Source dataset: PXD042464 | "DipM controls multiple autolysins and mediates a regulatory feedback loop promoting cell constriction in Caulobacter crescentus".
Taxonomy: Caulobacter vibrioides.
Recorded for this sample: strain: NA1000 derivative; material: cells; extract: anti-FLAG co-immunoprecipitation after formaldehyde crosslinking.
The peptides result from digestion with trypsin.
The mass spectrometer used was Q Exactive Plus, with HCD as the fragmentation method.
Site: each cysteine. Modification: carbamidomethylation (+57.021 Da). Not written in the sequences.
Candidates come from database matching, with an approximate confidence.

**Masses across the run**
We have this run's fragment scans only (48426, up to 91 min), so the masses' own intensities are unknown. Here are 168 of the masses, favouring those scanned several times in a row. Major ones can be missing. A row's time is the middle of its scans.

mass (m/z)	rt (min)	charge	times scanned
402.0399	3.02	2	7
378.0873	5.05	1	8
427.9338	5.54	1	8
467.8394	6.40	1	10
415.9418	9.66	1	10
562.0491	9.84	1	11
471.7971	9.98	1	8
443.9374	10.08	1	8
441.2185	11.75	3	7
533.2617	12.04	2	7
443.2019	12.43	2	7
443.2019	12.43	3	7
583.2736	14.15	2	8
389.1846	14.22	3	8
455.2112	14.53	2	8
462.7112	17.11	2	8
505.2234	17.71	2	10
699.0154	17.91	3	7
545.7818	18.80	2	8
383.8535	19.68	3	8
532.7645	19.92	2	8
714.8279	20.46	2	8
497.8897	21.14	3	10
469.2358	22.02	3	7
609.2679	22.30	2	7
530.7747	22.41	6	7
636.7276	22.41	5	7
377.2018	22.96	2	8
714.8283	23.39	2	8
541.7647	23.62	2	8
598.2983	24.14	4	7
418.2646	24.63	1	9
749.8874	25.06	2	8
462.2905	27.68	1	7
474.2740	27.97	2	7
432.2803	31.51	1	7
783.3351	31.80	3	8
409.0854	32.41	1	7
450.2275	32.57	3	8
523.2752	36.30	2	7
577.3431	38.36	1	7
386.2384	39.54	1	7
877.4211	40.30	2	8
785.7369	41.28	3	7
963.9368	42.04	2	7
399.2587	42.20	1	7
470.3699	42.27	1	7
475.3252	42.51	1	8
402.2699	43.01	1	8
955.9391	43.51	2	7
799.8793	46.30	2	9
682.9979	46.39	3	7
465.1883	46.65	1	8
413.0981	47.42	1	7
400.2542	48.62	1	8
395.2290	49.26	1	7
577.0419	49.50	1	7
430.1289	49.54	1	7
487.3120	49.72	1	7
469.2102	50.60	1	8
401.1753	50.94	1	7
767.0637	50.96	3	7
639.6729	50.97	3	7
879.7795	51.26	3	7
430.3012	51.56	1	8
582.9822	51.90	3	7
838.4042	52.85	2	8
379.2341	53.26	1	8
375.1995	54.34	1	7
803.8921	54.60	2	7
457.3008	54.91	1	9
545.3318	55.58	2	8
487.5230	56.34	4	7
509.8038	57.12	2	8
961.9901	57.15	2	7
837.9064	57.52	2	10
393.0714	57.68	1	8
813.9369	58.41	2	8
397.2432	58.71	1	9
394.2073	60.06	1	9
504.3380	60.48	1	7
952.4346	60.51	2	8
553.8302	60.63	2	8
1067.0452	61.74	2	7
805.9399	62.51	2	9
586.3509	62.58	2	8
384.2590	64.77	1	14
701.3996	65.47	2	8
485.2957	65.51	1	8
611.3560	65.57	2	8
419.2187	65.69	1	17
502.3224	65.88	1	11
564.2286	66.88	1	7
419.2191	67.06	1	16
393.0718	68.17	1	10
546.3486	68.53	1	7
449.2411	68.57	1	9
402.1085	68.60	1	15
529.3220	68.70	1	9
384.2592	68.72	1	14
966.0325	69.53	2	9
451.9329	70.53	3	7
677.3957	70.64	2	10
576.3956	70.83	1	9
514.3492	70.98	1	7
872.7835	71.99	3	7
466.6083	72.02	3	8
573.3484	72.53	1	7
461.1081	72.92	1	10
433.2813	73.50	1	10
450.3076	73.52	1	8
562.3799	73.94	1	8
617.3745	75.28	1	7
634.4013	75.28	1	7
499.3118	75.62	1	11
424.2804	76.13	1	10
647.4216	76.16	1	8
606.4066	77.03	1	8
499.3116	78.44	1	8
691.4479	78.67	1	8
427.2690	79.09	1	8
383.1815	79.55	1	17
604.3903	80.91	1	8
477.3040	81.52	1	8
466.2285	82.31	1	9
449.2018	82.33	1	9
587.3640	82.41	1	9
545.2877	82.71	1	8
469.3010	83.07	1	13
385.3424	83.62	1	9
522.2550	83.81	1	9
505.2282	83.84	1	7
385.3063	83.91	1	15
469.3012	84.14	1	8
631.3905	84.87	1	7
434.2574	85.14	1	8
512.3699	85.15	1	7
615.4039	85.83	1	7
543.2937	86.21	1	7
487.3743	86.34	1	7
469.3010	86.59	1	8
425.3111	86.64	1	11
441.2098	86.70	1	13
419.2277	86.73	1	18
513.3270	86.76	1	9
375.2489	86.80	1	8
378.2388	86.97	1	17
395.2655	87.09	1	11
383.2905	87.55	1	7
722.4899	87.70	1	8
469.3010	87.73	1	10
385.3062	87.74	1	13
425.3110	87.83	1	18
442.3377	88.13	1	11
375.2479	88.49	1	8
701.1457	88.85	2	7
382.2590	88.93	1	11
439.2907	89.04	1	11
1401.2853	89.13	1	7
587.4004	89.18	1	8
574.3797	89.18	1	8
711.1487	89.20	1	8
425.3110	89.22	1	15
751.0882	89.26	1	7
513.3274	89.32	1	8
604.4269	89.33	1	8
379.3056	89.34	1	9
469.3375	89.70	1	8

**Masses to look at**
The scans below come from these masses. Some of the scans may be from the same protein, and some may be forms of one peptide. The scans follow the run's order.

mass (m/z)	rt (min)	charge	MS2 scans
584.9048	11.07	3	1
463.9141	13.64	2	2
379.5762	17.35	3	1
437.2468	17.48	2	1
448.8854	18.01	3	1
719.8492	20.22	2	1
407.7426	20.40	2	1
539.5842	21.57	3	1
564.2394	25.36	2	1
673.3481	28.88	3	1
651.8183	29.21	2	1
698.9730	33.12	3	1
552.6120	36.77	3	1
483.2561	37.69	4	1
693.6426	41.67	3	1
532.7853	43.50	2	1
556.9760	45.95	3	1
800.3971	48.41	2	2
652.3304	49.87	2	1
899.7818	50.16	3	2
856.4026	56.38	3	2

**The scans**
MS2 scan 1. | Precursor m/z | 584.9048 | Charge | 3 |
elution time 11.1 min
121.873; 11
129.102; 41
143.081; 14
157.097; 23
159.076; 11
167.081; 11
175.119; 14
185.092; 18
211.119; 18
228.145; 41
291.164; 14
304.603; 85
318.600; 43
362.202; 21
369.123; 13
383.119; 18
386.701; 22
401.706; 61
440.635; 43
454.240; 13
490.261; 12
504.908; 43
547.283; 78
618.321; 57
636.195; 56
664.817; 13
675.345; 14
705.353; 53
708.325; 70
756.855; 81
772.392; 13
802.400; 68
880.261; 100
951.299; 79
Proposed sequence: unknown

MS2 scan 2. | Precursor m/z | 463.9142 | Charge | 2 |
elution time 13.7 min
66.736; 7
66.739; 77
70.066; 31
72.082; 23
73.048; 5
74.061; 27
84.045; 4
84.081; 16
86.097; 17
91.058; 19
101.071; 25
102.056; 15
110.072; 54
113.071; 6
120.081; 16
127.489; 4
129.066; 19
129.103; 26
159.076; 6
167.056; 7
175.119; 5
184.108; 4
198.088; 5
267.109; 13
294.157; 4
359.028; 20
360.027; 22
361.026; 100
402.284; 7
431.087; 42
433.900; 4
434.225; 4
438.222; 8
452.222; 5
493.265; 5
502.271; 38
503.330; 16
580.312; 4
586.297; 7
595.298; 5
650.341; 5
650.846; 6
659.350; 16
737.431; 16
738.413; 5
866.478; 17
Proposed sequence: unassigned

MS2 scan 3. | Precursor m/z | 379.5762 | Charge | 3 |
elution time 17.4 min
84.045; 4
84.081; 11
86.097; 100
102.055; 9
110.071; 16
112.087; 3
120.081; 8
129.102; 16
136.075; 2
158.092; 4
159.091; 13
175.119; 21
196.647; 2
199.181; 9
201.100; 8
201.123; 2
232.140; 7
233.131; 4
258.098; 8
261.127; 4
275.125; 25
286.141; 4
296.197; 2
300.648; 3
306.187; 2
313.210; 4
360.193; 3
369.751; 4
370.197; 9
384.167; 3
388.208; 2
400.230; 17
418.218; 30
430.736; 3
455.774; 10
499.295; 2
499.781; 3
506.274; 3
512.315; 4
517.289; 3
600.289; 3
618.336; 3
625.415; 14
Proposed sequence: LIGDLPKRPK
Match probability: 0.90
From: Carboxypeptidase Q (CCNA_02627, A0A0H3CB13)
Assignments: 86.097 immonium L/I; 129.102 y1-H2O; 625.415 y5; 84.081 immonium K-NH3; 455.774 y8^2; 199.181 a2; 369.751 y6^2; 313.210 y5^2; 112.087 immonium R-NH3
Probable second peptide in the scan: HHIETVWGR [z=3] - 175.119 y1; 232.140 y2; 275.125 b2; 388.208 b3; 418.218 y3; 517.289 y4; 618.336 y5

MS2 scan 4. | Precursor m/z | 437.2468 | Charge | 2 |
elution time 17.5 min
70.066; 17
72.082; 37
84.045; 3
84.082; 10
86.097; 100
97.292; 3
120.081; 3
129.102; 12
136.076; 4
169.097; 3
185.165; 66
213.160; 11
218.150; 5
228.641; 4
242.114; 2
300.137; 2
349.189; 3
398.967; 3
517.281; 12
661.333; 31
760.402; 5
Proposed sequence: LVGSPAMAK
Match probability: 0.99
From: Carboxypeptidase Q (CCNA_02627, A0A0H3CB13)
Assignments: 86.097 immonium L/I; 185.165 a2; 72.082 immonium V; 661.333 y7; 70.066 immonium P; 517.281 y5; 129.102 y1-H2O; 213.160 b2; 84.082 immonium K-NH3; 760.402 y8; 218.150 y2; 349.189 y3; 169.097 internal-PA; 300.137 internal-PAM; 242.114 internal-GSP

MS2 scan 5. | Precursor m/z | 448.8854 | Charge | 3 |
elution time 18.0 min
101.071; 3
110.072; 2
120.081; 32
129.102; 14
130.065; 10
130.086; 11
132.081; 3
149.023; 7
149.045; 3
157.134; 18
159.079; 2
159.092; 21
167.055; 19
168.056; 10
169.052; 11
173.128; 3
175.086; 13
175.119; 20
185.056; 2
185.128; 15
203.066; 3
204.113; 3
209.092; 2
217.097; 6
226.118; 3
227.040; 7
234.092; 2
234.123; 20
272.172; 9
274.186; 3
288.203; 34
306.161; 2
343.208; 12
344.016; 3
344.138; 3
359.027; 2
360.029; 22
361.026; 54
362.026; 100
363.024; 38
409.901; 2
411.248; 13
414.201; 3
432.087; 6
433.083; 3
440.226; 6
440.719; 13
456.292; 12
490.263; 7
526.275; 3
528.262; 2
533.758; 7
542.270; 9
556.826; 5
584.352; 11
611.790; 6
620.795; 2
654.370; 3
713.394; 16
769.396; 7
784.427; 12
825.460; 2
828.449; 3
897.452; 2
Proposed sequence: NFWQDKDHVR
Match probability: 0.99
From: Serine protease, peptidase family S9A (CCNA_03802, A0A0H3CD87)
Assignments: 120.081 immonium F; 159.092 immonium W; 175.119 y1; 234.123 a2; 411.248 y3; 440.719 y7-NH3^2; 542.270 y8^2; 533.758 y8-NH3^2; 769.396 y6; 440.226 y7-H2O^2; 274.186 y2; 101.071 immonium Q; 654.370 y5; 526.275 y4; 897.452 y7; 110.072 immonium H

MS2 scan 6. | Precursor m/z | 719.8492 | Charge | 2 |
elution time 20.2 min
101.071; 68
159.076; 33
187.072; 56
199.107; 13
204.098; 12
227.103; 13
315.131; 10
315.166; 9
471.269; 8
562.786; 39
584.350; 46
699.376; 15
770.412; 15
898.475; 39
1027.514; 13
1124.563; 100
Proposed sequence: DAQPEGAADLRPAQ
Match probability: 0.99
From: TolR protein (tolR, A0A0H3CEM6)
Assignments: 1124.563 y11; 101.071 immonium Q; 187.072 b2; 584.350 y5; 898.475 y9; 562.786 y11^2; 159.076 a2; 699.376 y6; 770.412 y7; 199.107 internal-PE-CO; 1027.514 y10; 227.103 internal-PE; 315.131 b3; 315.166 y3; 471.269 y4

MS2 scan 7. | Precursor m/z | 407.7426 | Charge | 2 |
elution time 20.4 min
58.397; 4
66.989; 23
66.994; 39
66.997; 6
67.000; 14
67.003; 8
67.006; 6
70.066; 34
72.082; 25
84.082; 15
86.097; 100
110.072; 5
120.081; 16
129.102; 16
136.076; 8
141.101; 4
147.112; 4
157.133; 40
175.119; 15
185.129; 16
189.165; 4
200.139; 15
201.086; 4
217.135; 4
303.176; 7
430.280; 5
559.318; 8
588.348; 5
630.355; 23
Proposed sequence: ALAEAIAR
Match probability: 0.95
From: GntR family transcriptional regulator (CCNA_00928, A0A0H3C4Y8)
Assignments: 86.097 immonium L/I; 157.133 a2; 630.355 y6; 185.129 b2; 175.119 y1; 559.318 y5; 430.280 y4; 201.086 internal-AE

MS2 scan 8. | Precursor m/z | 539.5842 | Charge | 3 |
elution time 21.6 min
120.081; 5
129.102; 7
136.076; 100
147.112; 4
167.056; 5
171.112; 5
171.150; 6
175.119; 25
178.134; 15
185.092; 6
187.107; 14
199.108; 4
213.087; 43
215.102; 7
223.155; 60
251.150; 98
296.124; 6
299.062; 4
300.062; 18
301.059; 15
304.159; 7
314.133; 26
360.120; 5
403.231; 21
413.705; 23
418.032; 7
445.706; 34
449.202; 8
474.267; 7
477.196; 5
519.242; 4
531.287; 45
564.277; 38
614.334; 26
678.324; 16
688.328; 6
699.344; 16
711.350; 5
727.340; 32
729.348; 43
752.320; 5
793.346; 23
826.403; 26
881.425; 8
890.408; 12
Proposed sequence: HLPTDYPDM(ox)GAVER
Match probability: 0.99
From: Phospho-2-dehydro-3-deoxyheptonate aldolase (CCNA_02385, A0A0H3CBY3)
Assignments: 136.076 immonium Y; 251.150 b2; 223.155 a2; 531.287 y5; 729.348 y7-CH4SO; 213.087 internal-PD; 564.277 b5; 445.706 y8^2; 727.340 b6; 314.133 internal-PTD; 826.403 y8-CH4SO; 175.119 y1; 413.705 y8-CH4SO^2; 793.346 y7; 403.231 y3; 699.344 a6; 678.324 y6; 890.408 y8; 474.267 y4; 304.159 y2; 296.124 internal-PTD-H2O; 185.092 internal-PD-CO; 360.120 internal-PDM(ox); 171.112 internal-AV; 477.196 internal-PTDY; 199.108 internal-PT

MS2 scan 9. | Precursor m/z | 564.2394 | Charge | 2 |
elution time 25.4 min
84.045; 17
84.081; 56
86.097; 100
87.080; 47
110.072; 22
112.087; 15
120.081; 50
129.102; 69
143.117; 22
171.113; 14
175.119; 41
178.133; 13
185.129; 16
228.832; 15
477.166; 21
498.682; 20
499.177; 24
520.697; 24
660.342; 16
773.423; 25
Proposed sequence: none found

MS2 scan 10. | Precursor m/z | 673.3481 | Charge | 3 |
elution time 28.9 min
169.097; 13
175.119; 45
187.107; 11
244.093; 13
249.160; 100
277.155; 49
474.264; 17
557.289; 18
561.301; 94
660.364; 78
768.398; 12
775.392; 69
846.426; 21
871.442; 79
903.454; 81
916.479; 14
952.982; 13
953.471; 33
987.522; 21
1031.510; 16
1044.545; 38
Proposed sequence: IYVDRTPAAGAGADVSGIER
Match probability: 0.99
From: Carboxypeptidase Q (CCNA_02627, A0A0H3CB13)
Assignments: 249.160 a2; 561.301 y5; 903.454 y9; 871.442 y18^2; 660.364 y6; 775.392 y7; 277.155 b2; 175.119 y1; 1044.545 b10; 846.426 y8; 987.522 b9; 474.264 y4; 1031.510 y11; 916.479 b8; 952.982 y19^2; 169.097 internal-PA; 244.093 internal-GAD; 187.107 internal-VS

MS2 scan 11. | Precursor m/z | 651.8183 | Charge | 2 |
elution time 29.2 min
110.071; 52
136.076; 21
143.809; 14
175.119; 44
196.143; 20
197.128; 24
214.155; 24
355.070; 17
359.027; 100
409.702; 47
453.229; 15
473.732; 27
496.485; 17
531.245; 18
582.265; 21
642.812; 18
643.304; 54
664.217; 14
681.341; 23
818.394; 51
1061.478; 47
Proposed sequence: QLDGAHVEFMR
Match probability: 0.99
From: Phospho-2-dehydro-3-deoxyheptonate aldolase (CCNA_02385, A0A0H3CBY3)
Assignments: 643.304 precursor-NH3^2; 110.071 immonium H; 818.394 y6; 409.702 y6^2; 1061.478 y9; 175.119 y1; 473.732 y8^2; 214.155 a2; 681.341 y5; 582.265 y4; 642.812 precursor-H2O^2; 531.245 y9^2; 453.229 y3

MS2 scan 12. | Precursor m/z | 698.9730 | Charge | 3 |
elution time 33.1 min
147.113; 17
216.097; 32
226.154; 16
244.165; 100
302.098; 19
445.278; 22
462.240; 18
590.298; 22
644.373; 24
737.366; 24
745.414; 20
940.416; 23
Proposed sequence: TNTDDRYFTDEFQAM(ox)PK
Match probability: 0.90
From: UDP-galactopyranose mutase (CCNA_00465, A0A0H3C4Q9)
Assignments: 244.165 y2; 216.097 b2; 737.366 y6; 940.416 y15^2; 590.298 y5; 462.240 y4; 147.113 y1; 226.154 y2-H2O

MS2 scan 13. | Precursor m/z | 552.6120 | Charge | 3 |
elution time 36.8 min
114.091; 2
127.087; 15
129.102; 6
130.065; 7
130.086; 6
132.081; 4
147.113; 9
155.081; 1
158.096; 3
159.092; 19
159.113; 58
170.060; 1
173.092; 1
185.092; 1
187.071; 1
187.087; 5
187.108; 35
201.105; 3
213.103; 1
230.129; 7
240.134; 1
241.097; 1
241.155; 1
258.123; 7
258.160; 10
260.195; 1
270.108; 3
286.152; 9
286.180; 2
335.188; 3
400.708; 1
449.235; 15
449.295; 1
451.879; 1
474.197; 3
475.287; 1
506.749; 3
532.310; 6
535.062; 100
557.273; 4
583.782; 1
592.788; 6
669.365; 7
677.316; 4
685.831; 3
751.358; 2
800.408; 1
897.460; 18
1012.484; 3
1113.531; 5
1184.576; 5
Proposed sequence: SVVWATDPMHGNTLK
Match probability: 0.99
From: Phospho-2-dehydro-3-deoxyheptonate aldolase (CCNA_02385, A0A0H3CBY3)
Assignments: 159.113 a2; 187.108 b2; 159.092 immonium W; 897.460 y8; 449.235 y8^2; 147.113 y1; 258.123 internal-WA; 230.129 internal-WA-CO; 669.365 y6; 592.788 y11^2; 129.102 y1-H2O; 532.310 y5; 130.086 y1-NH3; 1184.576 y11; 1113.531 y10; 557.273 y10^2; 677.316 y12-NH3^2; 506.749 y9^2; 685.831 y12^2; 1012.484 y9; 335.188 y6^2; 474.197 internal-WATD; 155.081 internal-AT-H2O; 583.782 y11-H2O^2; 800.408 y7; 173.092 internal-AT; 475.287 y4; 400.708 y7^2; 260.195 y2

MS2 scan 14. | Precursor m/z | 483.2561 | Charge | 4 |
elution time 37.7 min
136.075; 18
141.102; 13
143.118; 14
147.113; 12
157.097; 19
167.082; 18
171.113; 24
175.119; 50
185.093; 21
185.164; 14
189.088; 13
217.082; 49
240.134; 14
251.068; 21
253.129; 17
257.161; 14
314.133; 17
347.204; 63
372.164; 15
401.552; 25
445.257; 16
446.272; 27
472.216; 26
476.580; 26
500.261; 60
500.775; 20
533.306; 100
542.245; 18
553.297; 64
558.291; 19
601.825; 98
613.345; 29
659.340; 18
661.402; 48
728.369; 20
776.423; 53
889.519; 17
Proposed sequence: KQWGLDPSELDKSVTAR
Match probability: 0.99
From: UDP-galactopyranose mutase (CCNA_00465, A0A0H3C4Q9)
Assignments: 533.306 y5; 601.825 y11^2; 553.297 y10^2; 347.204 y3; 500.261 b4; 776.423 y7; 175.119 y1; 217.082 internal-SE; 661.402 y6; 613.345 b5; 446.272 y4; 472.216 internal-WGLD; 401.552 y11^3; 171.113 internal-GL; 185.093 internal-PS; 728.369 b6; 500.775 y9-H2O^2; 157.097 internal-PS-CO; 659.340 y12^2; 542.245 internal-PSELD; 167.082 internal-PS-H2O; 314.133 internal-PSE; 889.519 y8; 445.257 y8^2; 372.164 internal-QWG; 240.134 b2-NH3; 257.161 b2; 143.118 internal-GL-CO; 189.088 internal-SE-CO

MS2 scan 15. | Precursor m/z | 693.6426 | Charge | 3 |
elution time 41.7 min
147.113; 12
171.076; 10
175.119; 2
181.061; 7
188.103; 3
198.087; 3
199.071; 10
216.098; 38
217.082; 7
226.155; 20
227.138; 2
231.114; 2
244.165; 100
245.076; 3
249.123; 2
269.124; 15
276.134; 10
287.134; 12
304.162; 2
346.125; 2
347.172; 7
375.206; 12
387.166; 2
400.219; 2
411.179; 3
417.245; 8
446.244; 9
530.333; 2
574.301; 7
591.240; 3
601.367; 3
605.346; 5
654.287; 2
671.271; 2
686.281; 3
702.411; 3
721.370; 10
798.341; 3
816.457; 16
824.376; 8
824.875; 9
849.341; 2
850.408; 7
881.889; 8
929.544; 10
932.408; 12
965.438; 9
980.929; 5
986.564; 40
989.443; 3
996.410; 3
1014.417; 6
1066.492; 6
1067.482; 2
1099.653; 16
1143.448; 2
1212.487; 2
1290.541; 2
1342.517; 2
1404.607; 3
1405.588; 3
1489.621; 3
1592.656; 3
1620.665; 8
Against scan 12, the neutral mass is about 15.99 Da lighter. Recurring here: scan 12's b2, y1 and y2. Shifted by that mass, divided by the ion's charge: that scan's y4 to 446.244, y5 to 574.301, y6 to 721.370, y15^2 to 932.408.
Proposed sequence: TNTDDRYFTDEFQAMPK
Match probability: 0.99
From: UDP-galactopyranose mutase (CCNA_00465, A0A0H3C4Q9)
Assignments: 244.165 y2; 216.098 b2; 226.155 y2-H2O; 147.113 y1; 375.206 y3; 932.408 y15^2; 721.370 y6; 199.071 b2-NH3; 276.134 internal-FQ; 824.875 y13^2 13C; 965.438 y8; 446.244 y4; 881.889 y14^2; 824.376 y13^2; 217.082 internal-TD; 574.301 y5; 850.408 y7; 347.172 internal-FQA; 1066.492 y9; 980.929 y16-NH3^2; 996.410 b8-NH3; 188.103 a2; 989.443 y16^2; 198.087 b2-H2O; 245.076 internal-DE; 231.114 internal-FT-H2O; 346.125 internal-TDE; 671.271 b11-NH3^2; 249.123 internal-FT; 227.138 y2-NH3; 849.341 b7-NH3; 1212.487 b10-NH3

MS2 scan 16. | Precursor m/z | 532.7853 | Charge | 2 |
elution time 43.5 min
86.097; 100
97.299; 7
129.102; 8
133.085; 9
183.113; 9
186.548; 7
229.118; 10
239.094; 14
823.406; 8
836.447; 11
Proposed sequence: LDADGFLSVK
Match probability: 0.50
From: DNA topoisomerase 4 subunit B (parE, O54479), if the peptide is right
Assignments: 86.097 immonium L/I; 836.447 y8; 229.118 b2; 129.102 y1-H2O

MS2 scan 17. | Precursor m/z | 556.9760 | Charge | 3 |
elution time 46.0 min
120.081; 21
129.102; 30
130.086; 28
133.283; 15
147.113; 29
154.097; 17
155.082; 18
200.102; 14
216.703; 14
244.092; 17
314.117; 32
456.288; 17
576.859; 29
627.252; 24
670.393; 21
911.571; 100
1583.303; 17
Proposed sequence: QAMADAGIPVRLDALK
Match probability: 0.90
From: Imidazole glycerol phosphate synthase subunit HisF (hisF, B8GW15)
Assignments: 911.571 y8; 314.117 b3-NH3; 129.102 y1-H2O; 576.859 y11^2; 147.113 y1; 130.086 y1-NH3; 627.252 b7-H2O; 244.092 internal-DAG; 456.288 y8^2; 200.102 b2

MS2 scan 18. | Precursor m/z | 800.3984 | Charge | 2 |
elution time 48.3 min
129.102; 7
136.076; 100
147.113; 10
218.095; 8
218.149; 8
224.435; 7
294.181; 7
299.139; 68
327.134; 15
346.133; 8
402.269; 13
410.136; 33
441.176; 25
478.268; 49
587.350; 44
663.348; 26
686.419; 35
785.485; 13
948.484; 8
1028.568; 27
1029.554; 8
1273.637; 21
Proposed sequence: YYNMDQVVGQALAK
Match probability: 0.99
From: UDP-galactopyranose mutase (CCNA_00465, A0A0H3C4Q9)
Assignments: 136.076 immonium Y; 299.139 a2; 587.350 y6; 686.419 y7; 1028.568 y10; 441.176 b3; 327.134 b2; 785.485 y8; 402.269 y4; 147.113 y1; 218.149 y2; 129.102 y1-H2O

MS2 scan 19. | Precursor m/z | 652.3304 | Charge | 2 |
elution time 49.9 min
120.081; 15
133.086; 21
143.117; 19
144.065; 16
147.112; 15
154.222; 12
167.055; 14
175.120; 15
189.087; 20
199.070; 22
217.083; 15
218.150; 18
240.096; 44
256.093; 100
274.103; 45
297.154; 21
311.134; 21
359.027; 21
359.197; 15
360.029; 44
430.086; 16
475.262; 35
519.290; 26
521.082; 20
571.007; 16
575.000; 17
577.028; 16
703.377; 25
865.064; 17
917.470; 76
Proposed sequence: DTGIDVVEWAAK
Match probability: 0.99
From: Imidazole glycerol phosphate synthase subunit HisF (hisF, B8GW15)
Assignments: 256.093 b3-H2O; 917.470 y8; 274.103 b3; 475.262 y4; 703.377 y6; 199.070 b2-H2O; 189.087 a2; 218.150 y2; 147.112 y1; 217.083 b2

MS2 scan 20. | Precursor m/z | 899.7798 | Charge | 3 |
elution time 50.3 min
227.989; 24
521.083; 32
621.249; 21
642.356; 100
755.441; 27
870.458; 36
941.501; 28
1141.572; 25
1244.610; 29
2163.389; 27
Proposed sequence: YLKPEDAPPDLTDTEAADLPADLAR
Match probability: 0.60
From: Conserved hypothetical cytosolic protein (CCNA_02249, A0A0H3C9C8), if the peptide is right
Assignments: 642.356 y6; 870.458 y8; 941.501 y9; 755.441 y7; 1141.572 y11

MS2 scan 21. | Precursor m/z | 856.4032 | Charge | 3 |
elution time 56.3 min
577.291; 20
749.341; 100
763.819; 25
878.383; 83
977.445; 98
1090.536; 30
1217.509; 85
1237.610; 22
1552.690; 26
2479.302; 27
Proposed sequence: LADCAGSAVDGAELFIVEGDSAGGSAK
Match probability: 0.90
From: DNA topoisomerase 4 subunit B (parE, O54479)
Assignments: 749.341 y9; 977.445 y11; 1217.509 b13; 878.383 y10; 1090.536 y12; 1237.610 y13; 577.291 y7

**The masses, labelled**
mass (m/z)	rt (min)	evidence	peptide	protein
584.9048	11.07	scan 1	unknown	-
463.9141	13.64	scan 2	unknown	-
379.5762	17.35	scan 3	LIGDLPKRPK	Carboxypeptidase Q (A0A0H3CB13)
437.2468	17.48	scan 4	LVGSPAMAK	Carboxypeptidase Q (A0A0H3CB13)
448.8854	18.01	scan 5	NFWQDKDHVR	Serine protease, peptidase family S9A (A0A0H3CD87)
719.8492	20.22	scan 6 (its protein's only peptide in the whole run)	DAQPEGAADLRPAQ	tolR (rests on one peptide)
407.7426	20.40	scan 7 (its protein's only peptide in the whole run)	ALAEAIAR	GntR family transcriptional regulator (A0A0H3C4Y8) (rests on one peptide)
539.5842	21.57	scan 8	HLPTDYPDM(ox)GAVER	Phospho-2-dehydro-3-deoxyheptonate aldolase (A0A0H3CBY3)
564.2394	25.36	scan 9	unknown	-
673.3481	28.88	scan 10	IYVDRTPAAGAGADVSGIER	Carboxypeptidase Q (A0A0H3CB13)
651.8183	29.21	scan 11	QLDGAHVEFMR	Phospho-2-dehydro-3-deoxyheptonate aldolase (A0A0H3CBY3)
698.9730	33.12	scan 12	TNTDDRYFTDEFQAM(ox)PK	UDP-galactopyranose mutase (A0A0H3C4Q9)
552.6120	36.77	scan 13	SVVWATDPMHGNTLK	Phospho-2-dehydro-3-deoxyheptonate aldolase (A0A0H3CBY3)
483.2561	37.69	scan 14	KQWGLDPSELDKSVTAR	UDP-galactopyranose mutase (A0A0H3C4Q9)
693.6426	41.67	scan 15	TNTDDRYFTDEFQAMPK	UDP-galactopyranose mutase (A0A0H3C4Q9)
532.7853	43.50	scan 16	LDADGFLSVK (only a guess)	parE, if the peptide is right
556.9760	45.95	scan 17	QAMADAGIPVRLDALK	hisF
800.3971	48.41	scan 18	YYNMDQVVGQALAK	UDP-galactopyranose mutase (A0A0H3C4Q9)
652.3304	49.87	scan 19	DTGIDVVEWAAK	hisF
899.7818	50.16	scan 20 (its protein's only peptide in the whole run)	YLKPEDAPPDLTDTEAADLPADLAR (uncertain)	Conserved hypothetical cytosolic protein (A0A0H3C9C8), if the peptide is right (rests on one peptide)
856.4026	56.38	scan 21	LADCAGSAVDGAELFIVEGDSAGGSAK	parE

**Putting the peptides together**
- Scans 3, 4 and 10: 3 peptides of Carboxypeptidase Q (CCNA_02627, A0A0H3CB13). These scans cover residues 57-65, 302-311 and 382-401 of its 467 residues.
- Scans 8, 11 and 13: 3 peptides of Phospho-2-dehydro-3-deoxyheptonate aldolase (CCNA_02385, A0A0H3CBY3). These scans cover residues 17-30, 273-283 and 346-360 of its 459 residues.
- Scans 12, 14, 15 and 18: 3 peptides of UDP-galactopyranose mutase (CCNA_00465, A0A0H3C4Q9). These scans cover residues 161-177, 182-198 and 350-363 of its 370 residues.
- Scans 17 and 19: 2 peptides of Imidazole glycerol phosphate synthase subunit HisF (hisF, B8GW15). These scans cover residues 150-161 and 242-257 of its 260 residues.